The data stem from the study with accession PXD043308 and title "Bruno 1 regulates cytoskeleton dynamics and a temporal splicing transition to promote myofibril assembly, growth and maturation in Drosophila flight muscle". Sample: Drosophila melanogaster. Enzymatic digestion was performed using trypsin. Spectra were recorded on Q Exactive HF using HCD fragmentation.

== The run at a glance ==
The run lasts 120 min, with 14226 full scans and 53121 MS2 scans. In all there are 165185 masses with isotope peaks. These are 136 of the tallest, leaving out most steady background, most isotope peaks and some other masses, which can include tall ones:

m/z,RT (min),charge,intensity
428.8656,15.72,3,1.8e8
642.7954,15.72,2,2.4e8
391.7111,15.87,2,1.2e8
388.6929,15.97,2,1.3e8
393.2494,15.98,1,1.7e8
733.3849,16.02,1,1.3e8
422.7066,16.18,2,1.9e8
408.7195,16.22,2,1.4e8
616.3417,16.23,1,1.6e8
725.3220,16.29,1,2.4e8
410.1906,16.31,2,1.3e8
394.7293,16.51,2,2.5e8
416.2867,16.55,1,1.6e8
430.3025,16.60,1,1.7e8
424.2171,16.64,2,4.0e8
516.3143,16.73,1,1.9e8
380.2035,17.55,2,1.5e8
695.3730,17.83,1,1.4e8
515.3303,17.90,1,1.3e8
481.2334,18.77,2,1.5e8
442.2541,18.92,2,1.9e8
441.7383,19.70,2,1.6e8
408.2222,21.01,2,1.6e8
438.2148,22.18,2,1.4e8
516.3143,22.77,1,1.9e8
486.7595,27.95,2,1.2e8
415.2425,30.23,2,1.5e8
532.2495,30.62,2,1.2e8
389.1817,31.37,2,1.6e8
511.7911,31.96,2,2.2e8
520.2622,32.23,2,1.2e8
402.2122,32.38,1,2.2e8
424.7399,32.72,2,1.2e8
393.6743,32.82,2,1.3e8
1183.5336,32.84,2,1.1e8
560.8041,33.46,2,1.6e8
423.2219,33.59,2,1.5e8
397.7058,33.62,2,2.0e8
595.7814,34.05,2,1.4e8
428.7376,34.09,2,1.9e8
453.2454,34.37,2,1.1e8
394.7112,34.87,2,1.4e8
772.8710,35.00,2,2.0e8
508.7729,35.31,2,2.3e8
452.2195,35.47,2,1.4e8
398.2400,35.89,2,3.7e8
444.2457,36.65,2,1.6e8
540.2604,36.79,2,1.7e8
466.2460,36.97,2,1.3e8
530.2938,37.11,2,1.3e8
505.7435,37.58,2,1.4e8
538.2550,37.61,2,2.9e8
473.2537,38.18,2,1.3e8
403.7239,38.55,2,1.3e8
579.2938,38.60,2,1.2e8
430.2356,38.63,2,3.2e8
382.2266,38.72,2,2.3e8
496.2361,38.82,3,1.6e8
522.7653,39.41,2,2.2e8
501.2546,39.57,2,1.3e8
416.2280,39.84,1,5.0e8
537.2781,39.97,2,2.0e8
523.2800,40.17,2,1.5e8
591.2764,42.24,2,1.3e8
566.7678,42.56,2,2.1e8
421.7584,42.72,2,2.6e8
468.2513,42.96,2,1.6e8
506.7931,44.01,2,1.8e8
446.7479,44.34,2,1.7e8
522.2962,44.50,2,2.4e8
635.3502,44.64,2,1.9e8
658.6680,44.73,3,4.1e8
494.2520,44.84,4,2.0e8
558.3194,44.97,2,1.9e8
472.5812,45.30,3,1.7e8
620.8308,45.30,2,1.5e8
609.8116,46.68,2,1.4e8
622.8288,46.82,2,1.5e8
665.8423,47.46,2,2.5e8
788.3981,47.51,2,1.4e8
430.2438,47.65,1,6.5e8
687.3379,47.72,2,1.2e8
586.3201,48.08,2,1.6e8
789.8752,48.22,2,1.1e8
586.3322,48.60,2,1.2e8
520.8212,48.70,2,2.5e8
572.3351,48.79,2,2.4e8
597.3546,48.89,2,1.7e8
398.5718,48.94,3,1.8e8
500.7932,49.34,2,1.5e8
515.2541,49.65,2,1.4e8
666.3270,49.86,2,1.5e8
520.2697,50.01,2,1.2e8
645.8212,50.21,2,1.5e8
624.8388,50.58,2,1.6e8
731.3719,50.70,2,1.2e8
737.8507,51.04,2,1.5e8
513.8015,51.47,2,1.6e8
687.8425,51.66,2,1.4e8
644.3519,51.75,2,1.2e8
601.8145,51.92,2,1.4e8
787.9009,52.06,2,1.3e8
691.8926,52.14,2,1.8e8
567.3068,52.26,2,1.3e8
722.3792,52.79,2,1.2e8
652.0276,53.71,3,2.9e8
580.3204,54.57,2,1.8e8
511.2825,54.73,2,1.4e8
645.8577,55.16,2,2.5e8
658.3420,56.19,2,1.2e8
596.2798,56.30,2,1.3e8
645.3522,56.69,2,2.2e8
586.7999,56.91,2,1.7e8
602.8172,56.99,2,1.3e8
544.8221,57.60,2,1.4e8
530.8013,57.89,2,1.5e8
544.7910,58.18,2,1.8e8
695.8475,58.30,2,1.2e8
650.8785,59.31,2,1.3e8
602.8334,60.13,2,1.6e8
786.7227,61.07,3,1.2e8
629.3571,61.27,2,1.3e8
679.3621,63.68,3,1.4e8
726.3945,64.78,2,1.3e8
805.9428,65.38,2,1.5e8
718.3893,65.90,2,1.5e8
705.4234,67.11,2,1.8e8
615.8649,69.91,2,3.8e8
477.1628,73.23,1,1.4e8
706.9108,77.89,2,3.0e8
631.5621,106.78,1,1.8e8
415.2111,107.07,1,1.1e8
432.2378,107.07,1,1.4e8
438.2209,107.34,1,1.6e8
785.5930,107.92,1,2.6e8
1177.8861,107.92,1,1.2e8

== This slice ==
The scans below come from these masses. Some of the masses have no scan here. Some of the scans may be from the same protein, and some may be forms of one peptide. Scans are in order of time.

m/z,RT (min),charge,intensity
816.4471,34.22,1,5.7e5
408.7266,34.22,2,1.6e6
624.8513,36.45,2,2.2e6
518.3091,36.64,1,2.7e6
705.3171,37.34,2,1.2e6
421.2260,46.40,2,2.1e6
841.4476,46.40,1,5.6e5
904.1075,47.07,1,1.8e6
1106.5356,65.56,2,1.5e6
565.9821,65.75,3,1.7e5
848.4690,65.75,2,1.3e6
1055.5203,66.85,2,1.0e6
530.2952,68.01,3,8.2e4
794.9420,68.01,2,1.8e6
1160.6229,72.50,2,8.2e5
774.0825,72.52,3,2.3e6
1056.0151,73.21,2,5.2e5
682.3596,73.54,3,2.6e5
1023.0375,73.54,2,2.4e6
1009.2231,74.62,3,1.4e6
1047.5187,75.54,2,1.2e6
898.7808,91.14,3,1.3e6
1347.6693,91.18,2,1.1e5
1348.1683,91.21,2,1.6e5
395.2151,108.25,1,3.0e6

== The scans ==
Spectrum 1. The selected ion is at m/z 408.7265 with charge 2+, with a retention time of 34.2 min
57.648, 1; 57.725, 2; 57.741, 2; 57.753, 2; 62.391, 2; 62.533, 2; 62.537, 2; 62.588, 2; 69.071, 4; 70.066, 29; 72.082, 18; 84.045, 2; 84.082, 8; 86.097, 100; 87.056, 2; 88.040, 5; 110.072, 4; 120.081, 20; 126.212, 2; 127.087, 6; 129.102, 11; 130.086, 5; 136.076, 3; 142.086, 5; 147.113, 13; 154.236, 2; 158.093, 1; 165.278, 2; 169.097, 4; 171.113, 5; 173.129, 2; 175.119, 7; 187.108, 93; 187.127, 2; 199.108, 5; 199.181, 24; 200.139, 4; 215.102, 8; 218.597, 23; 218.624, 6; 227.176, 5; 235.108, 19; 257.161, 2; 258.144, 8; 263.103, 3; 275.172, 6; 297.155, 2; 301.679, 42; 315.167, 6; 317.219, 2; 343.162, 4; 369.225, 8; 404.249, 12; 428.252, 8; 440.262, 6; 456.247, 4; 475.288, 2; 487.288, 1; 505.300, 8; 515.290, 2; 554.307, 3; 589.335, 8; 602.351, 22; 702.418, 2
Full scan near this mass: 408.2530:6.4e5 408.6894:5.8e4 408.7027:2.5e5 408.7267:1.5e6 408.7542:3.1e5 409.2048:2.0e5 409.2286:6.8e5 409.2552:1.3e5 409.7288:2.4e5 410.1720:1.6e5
Shortlist:
  DVPTSGLK: 99%
Source protein: Bifunctional glutamate/proline--tRNA ligase (GluProRS, P28668)
Peak identities:
147.113	y1
317.219	y3
404.249	y4
505.300	y5
602.351	y6
301.679	y6^2
215.102	b2
129.102	y1-H2O
130.086	y1-NH3
487.288	y5-H2O
88.040	a1
187.108	a2
171.113	int GL
199.108	int PT
258.144	int SGL
343.162	int PTSG
456.247	int PTSGL
70.066	immonium P
72.082	immonium V
84.082	immonium K-NH3
86.097	immonium L/I

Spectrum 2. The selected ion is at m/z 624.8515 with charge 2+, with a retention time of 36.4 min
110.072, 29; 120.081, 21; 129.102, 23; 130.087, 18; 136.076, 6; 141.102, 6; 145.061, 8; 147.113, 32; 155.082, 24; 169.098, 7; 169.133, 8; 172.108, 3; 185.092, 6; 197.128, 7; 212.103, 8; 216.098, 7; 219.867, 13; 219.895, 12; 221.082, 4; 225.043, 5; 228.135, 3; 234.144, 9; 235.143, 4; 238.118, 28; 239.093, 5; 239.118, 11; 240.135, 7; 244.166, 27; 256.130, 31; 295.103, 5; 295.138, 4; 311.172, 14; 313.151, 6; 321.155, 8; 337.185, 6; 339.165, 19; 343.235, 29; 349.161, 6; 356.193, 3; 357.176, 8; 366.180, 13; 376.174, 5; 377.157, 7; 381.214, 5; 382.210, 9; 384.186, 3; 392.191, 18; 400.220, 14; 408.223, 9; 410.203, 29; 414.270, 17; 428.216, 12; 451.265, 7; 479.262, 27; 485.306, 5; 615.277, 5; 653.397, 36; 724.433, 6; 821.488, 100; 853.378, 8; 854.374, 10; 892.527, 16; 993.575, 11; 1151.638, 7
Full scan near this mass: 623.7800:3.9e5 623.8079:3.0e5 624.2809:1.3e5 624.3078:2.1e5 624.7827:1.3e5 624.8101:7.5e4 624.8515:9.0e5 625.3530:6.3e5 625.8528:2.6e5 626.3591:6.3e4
Shortlist:
  PGTTAPAPAAAPVK: 99%
Source protein: Bifunctional glutamate/proline--tRNA ligase (GluProRS, P28668)
Peak identities:
147.113	y1
343.235	y3
414.270	y4
485.306	y5
653.397	y7
724.433	y8
821.488	y9
892.527	y10
993.575	y11
1151.638	y13
155.082	b2
256.130	b3
357.176	b4
428.216	b5
129.102	y1-H2O
130.087	y1-NH3
238.118	b3-H2O
339.165	b4-H2O
410.203	b5-H2O
228.135	a3
400.220	a5
141.102	int AP-CO
169.098	int AP
169.133	int PV-CO
197.128	int PV
240.135	int APA
311.172	int APAA
337.185	int APAP
408.223	int PAPAA
479.262	int PAPAAA

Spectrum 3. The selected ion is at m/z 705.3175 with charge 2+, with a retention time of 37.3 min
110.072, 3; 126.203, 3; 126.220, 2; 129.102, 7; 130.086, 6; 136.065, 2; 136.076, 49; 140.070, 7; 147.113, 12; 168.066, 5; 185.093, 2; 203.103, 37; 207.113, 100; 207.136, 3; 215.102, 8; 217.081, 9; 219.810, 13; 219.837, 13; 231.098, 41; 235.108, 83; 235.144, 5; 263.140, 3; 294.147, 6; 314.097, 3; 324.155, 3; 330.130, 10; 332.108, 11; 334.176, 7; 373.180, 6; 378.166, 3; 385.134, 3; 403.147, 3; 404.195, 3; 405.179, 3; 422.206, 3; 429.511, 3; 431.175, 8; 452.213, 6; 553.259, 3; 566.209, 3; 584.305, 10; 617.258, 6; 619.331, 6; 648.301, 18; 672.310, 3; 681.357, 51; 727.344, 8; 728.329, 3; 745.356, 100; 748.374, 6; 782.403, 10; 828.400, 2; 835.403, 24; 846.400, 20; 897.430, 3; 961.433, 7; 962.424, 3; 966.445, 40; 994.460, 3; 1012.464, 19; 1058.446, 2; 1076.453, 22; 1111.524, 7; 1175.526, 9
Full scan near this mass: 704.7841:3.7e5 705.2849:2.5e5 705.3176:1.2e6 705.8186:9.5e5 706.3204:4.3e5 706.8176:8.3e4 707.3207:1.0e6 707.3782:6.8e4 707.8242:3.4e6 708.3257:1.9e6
Shortlist:
  AYVDDTPPEQM[Oxidation]K: 99%
Source protein: Bifunctional glutamate/proline--tRNA ligase (GluProRS, P28668)
Peak identities:
147.113	y1
294.147	y2
422.206	y3
648.301	y5
745.356	y6
373.180	y6^2
846.400	y7
961.433	y8
1076.453	y9
1175.526	y10
235.108	b2
334.176	b3
129.102	y1-H2O
130.086	y1-NH3
404.195	y3-H2O
405.179	y3-NH3
584.305	y5-CH4SO
681.357	y6-CH4SO
727.344	y6-H2O
728.329	y6-NH3
782.403	y7-CH4SO
828.400	y7-H2O
897.430	y8-CH4SO
1058.446	y9-H2O
1111.524	y10-CH4SO
207.113	a2
215.102	int VD
217.081	int DT
235.144	int YV-CO
263.140	int YV
314.097	int DDT-H2O
324.155	int PPE
330.130	int VDD
332.108	int DDT
378.166	int YVD
431.175	int VDDT
452.213	int PPEQ
136.076	immonium Y

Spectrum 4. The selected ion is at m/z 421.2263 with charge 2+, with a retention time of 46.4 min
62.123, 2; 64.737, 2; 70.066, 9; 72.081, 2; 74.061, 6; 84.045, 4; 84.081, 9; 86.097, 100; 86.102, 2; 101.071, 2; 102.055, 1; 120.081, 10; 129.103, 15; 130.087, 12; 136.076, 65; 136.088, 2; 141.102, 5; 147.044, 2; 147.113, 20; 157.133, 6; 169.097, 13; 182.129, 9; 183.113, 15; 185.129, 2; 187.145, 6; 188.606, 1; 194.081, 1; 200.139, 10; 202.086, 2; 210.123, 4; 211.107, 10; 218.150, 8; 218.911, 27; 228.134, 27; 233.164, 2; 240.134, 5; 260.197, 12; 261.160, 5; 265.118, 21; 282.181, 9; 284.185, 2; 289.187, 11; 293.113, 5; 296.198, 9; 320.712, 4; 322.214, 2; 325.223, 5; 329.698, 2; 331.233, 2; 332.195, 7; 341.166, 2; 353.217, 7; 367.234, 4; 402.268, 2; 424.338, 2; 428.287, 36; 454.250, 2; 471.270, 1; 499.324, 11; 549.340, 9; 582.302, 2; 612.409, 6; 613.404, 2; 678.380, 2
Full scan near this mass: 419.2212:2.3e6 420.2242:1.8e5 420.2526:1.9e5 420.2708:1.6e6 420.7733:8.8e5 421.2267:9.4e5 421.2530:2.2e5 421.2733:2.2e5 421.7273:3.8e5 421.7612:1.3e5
Shortlist:
  YEFLAAK: 99%
Source protein: Bifunctional glutamate/proline--tRNA ligase (GluProRS, P28668)
Peak identities:
147.113	y1
218.150	y2
289.187	y3
402.268	y4
549.340	y5
678.380	y6
293.113	b2
129.103	y1-H2O
130.087	y1-NH3
200.139	y2-H2O
265.118	a2
157.133	int LA-CO
185.129	int LA
233.164	int FL-CO
261.160	int FL
332.195	int FLA
84.045	immonium E-H2O
84.081	immonium K-NH3
86.097	immonium L/I
102.055	immonium E
120.081	immonium F
136.076	immonium Y
Apparently also in the isolation window: LNIAPAIK [z=2] - b2 228.134, y2 260.197, y3 331.233, y4 428.287, y5 499.324, y6 612.409

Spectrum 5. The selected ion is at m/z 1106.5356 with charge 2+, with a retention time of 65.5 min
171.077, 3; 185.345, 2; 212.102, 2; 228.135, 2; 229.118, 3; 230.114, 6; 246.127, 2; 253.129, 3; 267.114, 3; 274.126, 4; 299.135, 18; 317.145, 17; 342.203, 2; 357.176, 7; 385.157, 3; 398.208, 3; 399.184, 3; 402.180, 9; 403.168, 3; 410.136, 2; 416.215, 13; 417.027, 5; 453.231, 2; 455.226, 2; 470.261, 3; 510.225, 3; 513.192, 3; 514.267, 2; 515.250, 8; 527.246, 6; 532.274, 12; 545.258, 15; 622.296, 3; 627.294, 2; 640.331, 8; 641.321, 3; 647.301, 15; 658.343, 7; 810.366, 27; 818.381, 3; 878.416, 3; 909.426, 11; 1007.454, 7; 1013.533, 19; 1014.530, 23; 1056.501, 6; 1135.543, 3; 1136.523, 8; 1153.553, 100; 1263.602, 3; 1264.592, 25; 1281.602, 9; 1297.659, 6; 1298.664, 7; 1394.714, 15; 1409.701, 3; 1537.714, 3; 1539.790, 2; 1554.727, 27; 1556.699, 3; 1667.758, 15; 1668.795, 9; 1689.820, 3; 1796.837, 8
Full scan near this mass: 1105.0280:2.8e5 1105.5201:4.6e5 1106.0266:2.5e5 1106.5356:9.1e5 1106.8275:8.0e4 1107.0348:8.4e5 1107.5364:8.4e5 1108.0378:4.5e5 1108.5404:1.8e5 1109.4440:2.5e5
Shortlist:
  STQVEIC[Carbamidomethyl]LQPFVYDQQEK: 99%
Source protein: LD30122p (Vap33, Q9W4N8)
Peak identities:
532.274	y4
647.301	y5
810.366	y6
909.426	y7
1056.501	y8
1153.553	y9
1281.602	y10
1394.714	y11
1554.727	y12
1796.837	y14
317.145	b3
416.215	b4
545.258	b5
658.343	b6
818.381	b7
514.267	y4-H2O
515.250	y4-NH3
1135.543	y9-H2O
1136.523	y9-NH3
1263.602	y10-H2O
1264.592	y10-NH3
1537.714	y12-NH3
171.077	b2-H2O
299.135	b3-H2O
398.208	b4-H2O
399.184	b4-NH3
527.246	b5-H2O
640.331	b6-H2O
212.102	int TQ-H2O
228.135	int QV
229.118	int VE
230.114	int TQ
342.203	int VEI
357.176	int QVE
385.157	int EIC[Carbamidomethyl]-H2O
402.180	int C[Carbamidomethyl]LQ
403.168	int EIC[Carbamidomethyl]
470.261	int QVEI

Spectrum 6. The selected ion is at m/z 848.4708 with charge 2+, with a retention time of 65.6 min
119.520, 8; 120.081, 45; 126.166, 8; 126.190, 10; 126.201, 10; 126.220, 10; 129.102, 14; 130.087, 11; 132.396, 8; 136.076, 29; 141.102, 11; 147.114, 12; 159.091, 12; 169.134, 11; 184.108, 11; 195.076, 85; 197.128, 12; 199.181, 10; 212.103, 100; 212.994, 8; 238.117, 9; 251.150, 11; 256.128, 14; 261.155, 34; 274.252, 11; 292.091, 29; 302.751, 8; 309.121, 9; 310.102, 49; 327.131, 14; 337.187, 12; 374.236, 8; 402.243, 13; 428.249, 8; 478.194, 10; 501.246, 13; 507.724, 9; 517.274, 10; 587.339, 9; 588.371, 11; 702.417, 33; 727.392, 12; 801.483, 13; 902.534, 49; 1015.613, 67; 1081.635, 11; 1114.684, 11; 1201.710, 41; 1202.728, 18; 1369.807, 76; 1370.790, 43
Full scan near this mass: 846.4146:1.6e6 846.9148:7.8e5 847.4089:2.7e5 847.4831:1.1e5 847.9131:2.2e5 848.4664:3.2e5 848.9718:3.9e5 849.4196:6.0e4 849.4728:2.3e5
Shortlist:
  NPDPASVLTVNTLLNK: 99%
Source protein: Bifunctional glutamate/proline--tRNA ligase (GluProRS, P28668)
Peak identities:
147.114	y1
261.155	y2
374.236	y3
588.371	y5
702.417	y6
801.483	y7
902.534	y8
1015.613	y9
1114.684	y10
1201.710	y11
1369.807	y13
212.103	b2
327.131	b3
129.102	y1-H2O
130.087	y1-NH3
195.076	b2-NH3
309.121	b3-H2O
310.102	b3-NH3
478.194	b5-NH3
184.108	a2
238.117	int PAS-H2O
256.128	int PAS
428.249	int LTVN

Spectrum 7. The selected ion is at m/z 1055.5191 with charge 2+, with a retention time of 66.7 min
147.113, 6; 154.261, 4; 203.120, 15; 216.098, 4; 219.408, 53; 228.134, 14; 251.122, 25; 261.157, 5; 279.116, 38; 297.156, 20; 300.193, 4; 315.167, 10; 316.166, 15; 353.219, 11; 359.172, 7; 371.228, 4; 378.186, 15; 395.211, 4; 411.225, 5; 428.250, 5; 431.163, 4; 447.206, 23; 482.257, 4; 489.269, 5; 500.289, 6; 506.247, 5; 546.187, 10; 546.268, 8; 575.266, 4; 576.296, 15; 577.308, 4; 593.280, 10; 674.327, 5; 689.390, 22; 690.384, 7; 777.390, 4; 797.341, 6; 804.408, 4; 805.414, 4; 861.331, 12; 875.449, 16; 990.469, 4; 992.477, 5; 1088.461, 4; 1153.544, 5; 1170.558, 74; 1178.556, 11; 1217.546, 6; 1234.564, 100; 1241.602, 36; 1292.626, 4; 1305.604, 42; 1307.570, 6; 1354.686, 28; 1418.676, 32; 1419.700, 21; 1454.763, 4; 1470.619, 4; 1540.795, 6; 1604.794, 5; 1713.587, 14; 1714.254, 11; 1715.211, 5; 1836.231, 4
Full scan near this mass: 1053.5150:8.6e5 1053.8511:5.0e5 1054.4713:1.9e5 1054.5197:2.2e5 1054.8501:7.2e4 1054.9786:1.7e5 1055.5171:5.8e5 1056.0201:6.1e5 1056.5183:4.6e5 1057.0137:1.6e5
Shortlist:
  FMVQSVLAPM[Oxidation]DADLSDLNK: 99%
Source protein: LD30122p (Vap33, Q9W4N8)
Peak identities:
147.113	y1
261.157	y2
489.269	y4
576.296	y5
689.390	y6
804.408	y7
875.449	y8
990.469	y9
1234.564	y11
1305.604	y12
1418.676	y13
1604.794	y15
279.116	b2
378.186	b3
506.247	b4
593.280	b5
805.414	b7
1241.602	y12-CH4SO
1354.686	y13-CH4SO
1540.795	y15-CH4SO
575.266	b5-H2O
674.327	b6-H2O
1217.546	b11-H2O
251.122	a2
216.098	int QS
228.134	int VQ
297.156	int VQS-H2O
300.193	int SVL
315.167	int VQS
371.228	int SVLA
428.250	int QSVL
431.163	int APM[Oxidation]D
546.187	int PM[Oxidation]DAD

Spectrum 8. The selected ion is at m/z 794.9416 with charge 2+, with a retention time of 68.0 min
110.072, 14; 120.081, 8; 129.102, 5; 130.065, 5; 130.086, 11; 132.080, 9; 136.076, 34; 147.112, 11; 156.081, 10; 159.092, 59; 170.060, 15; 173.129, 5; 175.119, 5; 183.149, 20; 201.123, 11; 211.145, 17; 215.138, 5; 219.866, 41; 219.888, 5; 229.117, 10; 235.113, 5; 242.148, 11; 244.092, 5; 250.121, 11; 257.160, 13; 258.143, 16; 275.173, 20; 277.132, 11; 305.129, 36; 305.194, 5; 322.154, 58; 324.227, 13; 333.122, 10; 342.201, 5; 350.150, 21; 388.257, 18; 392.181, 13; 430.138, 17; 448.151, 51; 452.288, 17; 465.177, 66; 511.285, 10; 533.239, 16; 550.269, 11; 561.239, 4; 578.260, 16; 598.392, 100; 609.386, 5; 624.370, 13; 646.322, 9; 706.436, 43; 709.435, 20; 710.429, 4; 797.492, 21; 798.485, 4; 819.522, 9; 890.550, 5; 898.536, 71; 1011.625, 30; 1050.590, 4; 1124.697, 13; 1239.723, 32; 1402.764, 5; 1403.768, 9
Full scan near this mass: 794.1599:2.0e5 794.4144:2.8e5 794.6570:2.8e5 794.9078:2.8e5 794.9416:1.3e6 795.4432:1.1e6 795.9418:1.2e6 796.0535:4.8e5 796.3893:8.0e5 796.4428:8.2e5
Shortlist:
  WYDLITAQPLIQK: 99%
Source protein: Bifunctional glutamate/proline--tRNA ligase (GluProRS, P28668)
Peak identities:
147.112	y1
275.173	y2
388.257	y3
598.392	y5
797.492	y7
898.536	y8
1011.625	y9
1124.697	y10
1239.723	y11
350.150	b2
465.177	b3
578.260	b4
129.102	y1-H2O
130.086	y1-NH3
257.160	y2-H2O
258.143	y2-NH3
709.435	y6-NH3
322.154	a2
550.269	a4
183.149	int PL-CO
201.123	int DL-CO
211.145	int PL
215.138	int IT
229.117	int DL
242.148	int IQ
324.227	int PLI
342.201	int DLI
392.181	int YDL
452.288	int QPLI
136.076	immonium Y
159.092	immonium W

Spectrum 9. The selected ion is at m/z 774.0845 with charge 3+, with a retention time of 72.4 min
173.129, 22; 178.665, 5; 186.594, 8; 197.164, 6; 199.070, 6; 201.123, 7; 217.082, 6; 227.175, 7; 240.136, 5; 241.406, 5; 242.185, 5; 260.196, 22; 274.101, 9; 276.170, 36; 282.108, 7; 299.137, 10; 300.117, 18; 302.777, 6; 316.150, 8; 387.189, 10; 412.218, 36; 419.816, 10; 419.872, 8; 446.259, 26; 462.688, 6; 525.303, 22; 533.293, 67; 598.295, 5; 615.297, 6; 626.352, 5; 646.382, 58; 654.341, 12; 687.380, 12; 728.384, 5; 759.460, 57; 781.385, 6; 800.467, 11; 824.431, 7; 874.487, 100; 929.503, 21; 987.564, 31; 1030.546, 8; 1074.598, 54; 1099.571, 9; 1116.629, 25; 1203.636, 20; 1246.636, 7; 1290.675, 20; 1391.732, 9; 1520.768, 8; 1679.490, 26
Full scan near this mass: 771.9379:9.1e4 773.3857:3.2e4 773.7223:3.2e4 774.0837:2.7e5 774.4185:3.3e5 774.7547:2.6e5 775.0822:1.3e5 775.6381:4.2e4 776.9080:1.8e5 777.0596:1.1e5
Shortlist:
  FKPSNLLETSESLDLLSGEIK: 99%
Source protein: LD30122p (Vap33, Q9W4N8)
Peak identities:
260.196	y2
446.259	y4
533.293	y5
646.382	y6
759.460	y7
874.487	y8
987.564	y9
1074.598	y10
1203.636	y11
1290.675	y12
1391.732	y13
1520.768	y14
276.170	b2
687.380	b6
800.467	b7
929.503	b8
1030.546	b9
1246.636	b11
781.385	b14^2
242.185	y2-H2O
1099.571	b10-H2O
615.297	b11-NH3^2
173.129	int SL-CO
199.070	int SE-H2O
201.123	int SL
217.082	int SE
227.175	int LL
274.101	int SGE
299.137	int PSN
316.150	int SLD
387.189	int LSGE
412.218	int PSNL
525.303	int PSNLL
654.341	int PSNLLE

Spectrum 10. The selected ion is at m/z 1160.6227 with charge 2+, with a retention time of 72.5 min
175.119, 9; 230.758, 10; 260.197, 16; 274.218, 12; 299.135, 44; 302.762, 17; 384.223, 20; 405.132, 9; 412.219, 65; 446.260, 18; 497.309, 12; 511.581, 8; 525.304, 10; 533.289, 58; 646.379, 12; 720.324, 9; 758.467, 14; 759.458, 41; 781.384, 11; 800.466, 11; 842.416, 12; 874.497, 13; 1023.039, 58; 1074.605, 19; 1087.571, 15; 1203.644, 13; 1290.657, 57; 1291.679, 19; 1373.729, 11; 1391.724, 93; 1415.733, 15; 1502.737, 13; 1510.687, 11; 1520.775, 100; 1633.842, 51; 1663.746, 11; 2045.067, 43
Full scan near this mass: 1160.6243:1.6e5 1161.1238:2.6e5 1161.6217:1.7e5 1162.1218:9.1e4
Same neutral mass as scan 9, in a different charge state and at about the same time. Recurring here: that scan's y6, y7, y8, y10, y11, y12, y13 and y14.
Shortlist:
  FKPSNLLETSESLDLLSGEIK: 99%
Source protein: LD30122p (Vap33, Q9W4N8)
Peak identities:
260.197	y2
446.260	y4
533.289	y5
646.379	y6
759.458	y7
874.497	y8
1074.605	y10
1203.644	y11
1290.657	y12
1391.724	y13
1520.775	y14
1633.842	y15
2045.067	y19
1023.039	y19^2
800.466	b7
781.384	b14^2
1087.571	b20^2
1373.729	y13-H2O
1502.737	y14-H2O
299.135	int PSN
412.219	int PSNL
525.304	int PSNLL

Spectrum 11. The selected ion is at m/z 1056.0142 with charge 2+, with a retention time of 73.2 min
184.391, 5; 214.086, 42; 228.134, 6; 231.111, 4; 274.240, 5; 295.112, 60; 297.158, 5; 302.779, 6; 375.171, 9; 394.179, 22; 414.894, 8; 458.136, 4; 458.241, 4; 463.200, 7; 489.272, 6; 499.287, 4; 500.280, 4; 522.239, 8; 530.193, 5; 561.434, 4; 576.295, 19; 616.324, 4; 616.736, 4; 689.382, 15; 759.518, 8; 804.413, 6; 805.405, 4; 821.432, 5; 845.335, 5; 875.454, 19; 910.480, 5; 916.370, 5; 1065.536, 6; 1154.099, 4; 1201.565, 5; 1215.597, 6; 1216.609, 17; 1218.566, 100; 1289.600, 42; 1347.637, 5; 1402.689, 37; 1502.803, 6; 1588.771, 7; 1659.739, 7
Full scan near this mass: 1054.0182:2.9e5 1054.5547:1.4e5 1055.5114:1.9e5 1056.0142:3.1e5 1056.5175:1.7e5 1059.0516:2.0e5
Shortlist:
  FM[Oxidation]VQSVLAPMDADLSDLNK with an M+1 precursor: 99%
Source protein: LD30122p (Vap33, Q9W4N8)
Peak identities:
489.272	y4
576.295	y5
689.382	y6
804.413	y7
875.454	y8
1218.566	y11
1289.600	y12
1402.689	y13
1588.771	y15
295.112	b2
394.179	b3
522.239	b4
821.432	b7
231.111	b2-CH4SO
458.241	b4-CH4SO
228.134	int VQ
375.171	int M[Oxidation]VQ
530.193	int PMDAD

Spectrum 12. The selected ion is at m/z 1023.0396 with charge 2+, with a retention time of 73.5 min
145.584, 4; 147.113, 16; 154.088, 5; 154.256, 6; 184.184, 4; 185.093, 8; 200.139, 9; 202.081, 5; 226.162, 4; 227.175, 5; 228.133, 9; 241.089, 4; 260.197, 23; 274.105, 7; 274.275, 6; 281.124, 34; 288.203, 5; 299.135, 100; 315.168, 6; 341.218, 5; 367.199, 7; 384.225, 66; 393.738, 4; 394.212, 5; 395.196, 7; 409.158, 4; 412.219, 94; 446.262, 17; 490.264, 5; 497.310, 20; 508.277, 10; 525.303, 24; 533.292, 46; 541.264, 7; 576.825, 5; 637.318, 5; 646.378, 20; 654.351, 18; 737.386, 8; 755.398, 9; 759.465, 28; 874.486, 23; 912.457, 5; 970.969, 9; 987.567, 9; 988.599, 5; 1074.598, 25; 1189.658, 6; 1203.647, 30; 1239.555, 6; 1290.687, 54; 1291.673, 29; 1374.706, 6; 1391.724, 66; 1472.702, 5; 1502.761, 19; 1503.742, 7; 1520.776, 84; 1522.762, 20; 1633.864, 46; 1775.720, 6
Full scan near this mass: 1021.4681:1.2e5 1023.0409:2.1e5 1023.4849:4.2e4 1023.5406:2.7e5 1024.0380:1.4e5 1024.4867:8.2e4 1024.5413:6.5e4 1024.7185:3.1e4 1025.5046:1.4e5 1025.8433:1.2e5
Relative to scan 10, the neutral mass is about 275.17 Da lighter. Recurring here: scan 10's y6, y7, y8, y10, y11, y13, y14 and y15. Moved by the same mass: that scan's b7 to 525.303 (b5 here).
Shortlist:
  PSNLLETSESLDLLSGEIK: 99%
Source protein: LD30122p (Vap33, Q9W4N8)
Peak identities:
147.113	y1
260.197	y2
446.262	y4
533.292	y5
646.378	y6
759.465	y7
874.486	y8
987.567	y9
1074.598	y10
1203.647	y11
1290.687	y12
1391.724	y13
1520.776	y14
1633.864	y15
185.093	b2
299.135	b3
412.219	b4
525.303	b5
654.351	b6
755.398	b7
1374.706	y13-NH3
1502.761	y14-H2O
1503.742	y14-NH3
281.124	b3-H2O
394.212	b4-H2O
395.196	b4-NH3
508.277	b5-NH3
637.318	b6-NH3
737.386	b7-H2O
384.225	a4
497.310	a5
200.139	int NL-CO
202.081	int SN
227.175	int LL
228.133	int NL
274.105	int SGE
315.168	int SNL
341.218	int NLL

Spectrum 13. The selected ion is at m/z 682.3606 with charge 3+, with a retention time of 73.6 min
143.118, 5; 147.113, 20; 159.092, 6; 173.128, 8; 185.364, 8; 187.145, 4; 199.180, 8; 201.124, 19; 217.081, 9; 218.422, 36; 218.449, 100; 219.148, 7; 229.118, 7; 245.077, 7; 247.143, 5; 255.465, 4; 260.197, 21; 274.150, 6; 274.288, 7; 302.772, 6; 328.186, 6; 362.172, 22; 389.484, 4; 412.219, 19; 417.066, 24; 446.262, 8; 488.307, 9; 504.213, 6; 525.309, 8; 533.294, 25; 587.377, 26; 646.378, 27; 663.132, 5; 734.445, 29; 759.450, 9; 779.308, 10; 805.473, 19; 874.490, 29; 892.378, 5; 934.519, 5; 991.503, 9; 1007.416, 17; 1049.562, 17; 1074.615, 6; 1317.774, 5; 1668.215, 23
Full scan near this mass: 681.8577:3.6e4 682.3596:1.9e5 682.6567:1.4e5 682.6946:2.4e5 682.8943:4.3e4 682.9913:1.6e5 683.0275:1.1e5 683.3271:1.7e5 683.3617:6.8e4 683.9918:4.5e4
Same neutral mass as scan 12, at another charge and at about the same time. The peaks in common include scan 12's b5, y1, y2, y4, y5, y6, y8 and y10.
Shortlist:
  PSNLLETSESLDLLSGEIK: 99%
Source protein: LD30122p (Vap33, Q9W4N8)
Peak identities:
147.113	y1
260.197	y2
446.262	y4
533.294	y5
646.378	y6
874.490	y8
1074.615	y10
412.219	b4
525.309	b5

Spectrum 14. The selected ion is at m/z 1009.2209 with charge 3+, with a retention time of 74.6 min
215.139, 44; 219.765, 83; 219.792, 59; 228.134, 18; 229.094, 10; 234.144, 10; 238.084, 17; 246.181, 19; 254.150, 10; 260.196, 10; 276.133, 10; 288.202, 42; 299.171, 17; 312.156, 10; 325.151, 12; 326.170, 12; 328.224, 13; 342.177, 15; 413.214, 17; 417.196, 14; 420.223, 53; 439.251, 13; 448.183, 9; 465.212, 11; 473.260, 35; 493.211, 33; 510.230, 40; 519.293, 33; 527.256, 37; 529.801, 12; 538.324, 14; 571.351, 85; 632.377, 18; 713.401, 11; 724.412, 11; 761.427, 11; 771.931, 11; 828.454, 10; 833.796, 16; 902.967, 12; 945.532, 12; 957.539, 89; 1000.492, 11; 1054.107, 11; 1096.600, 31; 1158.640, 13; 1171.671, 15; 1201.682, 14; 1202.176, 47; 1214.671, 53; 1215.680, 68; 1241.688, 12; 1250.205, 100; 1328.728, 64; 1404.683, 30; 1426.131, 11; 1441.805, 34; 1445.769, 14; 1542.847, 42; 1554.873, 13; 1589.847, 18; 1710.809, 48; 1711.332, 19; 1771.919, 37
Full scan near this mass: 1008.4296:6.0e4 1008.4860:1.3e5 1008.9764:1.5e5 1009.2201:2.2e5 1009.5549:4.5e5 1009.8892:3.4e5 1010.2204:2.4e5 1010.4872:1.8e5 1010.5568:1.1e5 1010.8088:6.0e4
Shortlist:
  ANLNNPPISGLATAHLINGTVPVEIVWSK: 99%
Source protein: Bifunctional glutamate/proline--tRNA ligase (GluProRS, P28668)
Peak identities:
234.144	y2
420.223	y3
519.293	y4
632.377	y5
761.427	y6
957.539	y8
1214.671	y11
1328.728	y12
1441.805	y13
1554.873	y14
1096.600	y21^2
1201.682	y23^2
1250.205	y24^2
299.171	b3
413.214	b4
527.256	b5
1241.688	y24-NH3^2
510.230	b5-NH3
326.170	int PVE
342.177	int NLN
538.324	int PVEIV
1215.680	y11 13C

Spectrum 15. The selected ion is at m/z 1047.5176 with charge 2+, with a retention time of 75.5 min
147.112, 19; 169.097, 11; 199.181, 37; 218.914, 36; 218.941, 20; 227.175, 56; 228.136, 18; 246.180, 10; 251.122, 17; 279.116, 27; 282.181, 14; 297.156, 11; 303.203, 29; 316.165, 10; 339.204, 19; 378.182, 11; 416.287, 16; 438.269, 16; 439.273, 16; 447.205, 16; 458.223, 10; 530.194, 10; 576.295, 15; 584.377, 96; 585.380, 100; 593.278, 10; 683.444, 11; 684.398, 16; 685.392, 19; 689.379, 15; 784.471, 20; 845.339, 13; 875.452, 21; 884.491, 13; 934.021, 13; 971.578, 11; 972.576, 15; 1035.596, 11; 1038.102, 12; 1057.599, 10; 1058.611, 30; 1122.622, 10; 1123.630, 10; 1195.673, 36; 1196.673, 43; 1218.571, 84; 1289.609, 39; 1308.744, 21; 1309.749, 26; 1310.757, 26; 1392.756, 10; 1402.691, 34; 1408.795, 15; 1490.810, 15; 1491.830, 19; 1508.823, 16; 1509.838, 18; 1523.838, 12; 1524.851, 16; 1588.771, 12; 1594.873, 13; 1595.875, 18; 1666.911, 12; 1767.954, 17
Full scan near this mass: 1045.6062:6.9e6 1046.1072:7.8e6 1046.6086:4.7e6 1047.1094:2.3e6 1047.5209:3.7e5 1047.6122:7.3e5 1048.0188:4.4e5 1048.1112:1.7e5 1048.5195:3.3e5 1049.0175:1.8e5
Compared with scan 7, this peptide measures about 16.00 Da lighter. Recurring here: scan 7's b2, b3, b5, y1, y5, y6 and y8. Moved by the same mass: scan 7's y11 to 1218.571, y12 to 1289.609, y13 to 1402.691, y15 to 1588.771.
Shortlist:
  FMVQSVLAPMDADLSDLNK: 99%
Source protein: LD30122p (Vap33, Q9W4N8)
Peak identities:
147.112	y1
576.295	y5
689.379	y6
875.452	y8
1218.571	y11
1289.609	y12
1402.691	y13
1588.771	y15
279.116	b2
378.182	b3
593.278	b5
251.122	a2
282.181	int LAP
530.194	int PMDAD

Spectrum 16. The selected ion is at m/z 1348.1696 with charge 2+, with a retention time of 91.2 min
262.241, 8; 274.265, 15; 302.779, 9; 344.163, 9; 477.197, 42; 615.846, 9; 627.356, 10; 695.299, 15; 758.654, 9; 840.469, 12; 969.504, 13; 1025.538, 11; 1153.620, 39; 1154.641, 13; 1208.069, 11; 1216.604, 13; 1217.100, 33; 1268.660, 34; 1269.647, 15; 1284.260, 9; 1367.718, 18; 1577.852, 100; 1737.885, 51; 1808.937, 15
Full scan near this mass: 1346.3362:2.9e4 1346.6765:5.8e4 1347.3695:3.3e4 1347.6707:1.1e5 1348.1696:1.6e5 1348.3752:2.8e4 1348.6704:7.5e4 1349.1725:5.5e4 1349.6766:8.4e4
Shortlist:
  VYPTYDFAC[Carbamidomethyl]PIVDAIENVTHTLR with an M+1 precursor: 90%
Source protein: Bifunctional glutamate/proline--tRNA ligase (GluProRS, P28668)
Peak identities:
627.356	y5
840.469	y7
969.504	y8
1153.620	y10
1268.660	y11
1367.718	y12
1577.852	y14
1737.885	y15
1808.937	y16
1216.604	y21^2
1208.069	y21-NH3^2
477.197	int PTYD
695.299	int PTYDFA
1217.100	y21^2 13C

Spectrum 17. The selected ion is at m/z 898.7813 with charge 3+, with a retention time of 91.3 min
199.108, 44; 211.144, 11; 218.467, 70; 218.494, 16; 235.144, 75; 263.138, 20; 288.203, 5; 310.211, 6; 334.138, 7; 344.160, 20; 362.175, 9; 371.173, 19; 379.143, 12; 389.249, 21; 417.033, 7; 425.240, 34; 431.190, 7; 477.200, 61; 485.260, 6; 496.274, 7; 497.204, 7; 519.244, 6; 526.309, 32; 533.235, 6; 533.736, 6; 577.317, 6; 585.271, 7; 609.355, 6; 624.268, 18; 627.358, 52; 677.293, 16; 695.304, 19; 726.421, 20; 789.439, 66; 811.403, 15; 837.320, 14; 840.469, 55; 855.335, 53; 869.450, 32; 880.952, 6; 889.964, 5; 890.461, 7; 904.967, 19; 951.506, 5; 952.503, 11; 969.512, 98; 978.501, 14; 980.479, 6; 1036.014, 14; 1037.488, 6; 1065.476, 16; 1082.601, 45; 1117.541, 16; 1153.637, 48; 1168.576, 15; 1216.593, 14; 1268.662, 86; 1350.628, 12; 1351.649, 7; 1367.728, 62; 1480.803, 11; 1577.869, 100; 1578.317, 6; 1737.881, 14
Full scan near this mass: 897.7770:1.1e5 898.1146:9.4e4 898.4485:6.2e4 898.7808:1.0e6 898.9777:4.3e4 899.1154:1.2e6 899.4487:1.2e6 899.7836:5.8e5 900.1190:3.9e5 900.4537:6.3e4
Shortlist:
  VYPTYDFAC[Carbamidomethyl]PIVDAIENVTHTLR: 99%
Source protein: Bifunctional glutamate/proline--tRNA ligase (GluProRS, P28668)
Peak identities:
288.203	y2
389.249	y3
526.309	y4
627.358	y5
726.421	y6
840.469	y7
969.512	y8
485.260	y8^2
1082.601	y9
1153.637	y10
577.317	y10^2
1268.662	y11
1367.728	y12
1480.803	y13
1577.869	y14
789.439	y14^2
1737.881	y15
869.450	y15^2
904.967	y16^2
978.501	y17^2
1036.014	y18^2
1117.541	y19^2
1216.593	y21^2
811.403	y21^3
263.138	b2
609.355	y5-H2O
951.506	y8-H2O
952.503	y8-NH3
235.144	a2
199.108	int PT
211.144	int PI
310.211	int PIV
334.138	int DFA
371.173	int C[Carbamidomethyl]PI
379.143	int FAC[Carbamidomethyl]
425.240	int PIVD
477.200	int PTYD
496.274	int PIVDA
497.204	int YDFA
624.268	int PTYDF
695.304	int PTYDFA

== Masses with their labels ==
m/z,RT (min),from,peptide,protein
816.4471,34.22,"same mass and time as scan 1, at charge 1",DVPTSGLK,GluProRS
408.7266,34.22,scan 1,DVPTSGLK,GluProRS
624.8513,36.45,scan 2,PGTTAPAPAAAPVK,GluProRS
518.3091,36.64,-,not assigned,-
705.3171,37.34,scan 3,AYVDDTPPEQM[Oxidation]K,GluProRS
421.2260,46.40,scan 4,YEFLAAK,GluProRS
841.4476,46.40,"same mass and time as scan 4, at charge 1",YEFLAAK,GluProRS
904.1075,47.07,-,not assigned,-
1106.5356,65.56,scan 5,STQVEIC[Carbamidomethyl]LQPFVYDQQEK,Vap33
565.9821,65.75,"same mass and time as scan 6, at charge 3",NPDPASVLTVNTLLNK,GluProRS
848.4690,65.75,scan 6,NPDPASVLTVNTLLNK,GluProRS
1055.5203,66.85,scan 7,FMVQSVLAPM[Oxidation]DADLSDLNK,Vap33
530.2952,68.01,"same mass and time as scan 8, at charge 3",WYDLITAQPLIQK,GluProRS
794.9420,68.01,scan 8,WYDLITAQPLIQK,GluProRS
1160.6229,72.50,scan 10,FKPSNLLETSESLDLLSGEIK,Vap33
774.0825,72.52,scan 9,FKPSNLLETSESLDLLSGEIK,Vap33
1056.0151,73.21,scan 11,FM[Oxidation]VQSVLAPMDADLSDLNK with an M+1 precursor,Vap33
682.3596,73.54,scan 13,PSNLLETSESLDLLSGEIK,Vap33
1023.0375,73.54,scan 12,PSNLLETSESLDLLSGEIK,Vap33
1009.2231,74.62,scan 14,ANLNNPPISGLATAHLINGTVPVEIVWSK,GluProRS
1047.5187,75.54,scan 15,FMVQSVLAPMDADLSDLNK,Vap33
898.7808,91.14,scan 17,VYPTYDFAC[Carbamidomethyl]PIVDAIENVTHTLR,GluProRS
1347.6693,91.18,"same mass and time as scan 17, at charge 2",VYPTYDFAC[Carbamidomethyl]PIVDAIENVTHTLR,GluProRS
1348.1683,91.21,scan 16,VYPTYDFAC[Carbamidomethyl]PIVDAIENVTHTLR with an M+1 precursor,GluProRS
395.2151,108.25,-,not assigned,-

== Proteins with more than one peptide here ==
- Scans 1, 2, 3, 4, 6, 8, 14, 16 and 17: 8 peptides of Bifunctional glutamate/proline--tRNA ligase (GluProRS, P28668). These scans cover residues 7-35, 131-137, 146-158, 295-306, 379-401, 716-723, 942-955 and 961-976 of its 1714 residues.
- Scans 5, 7, 9, 10, 11, 12, 13 and 15: 4 peptides of LD30122p (Vap33, Q9W4N8). These scans cover residues 68-85, 90-108 and 181-201 of its 269 residues.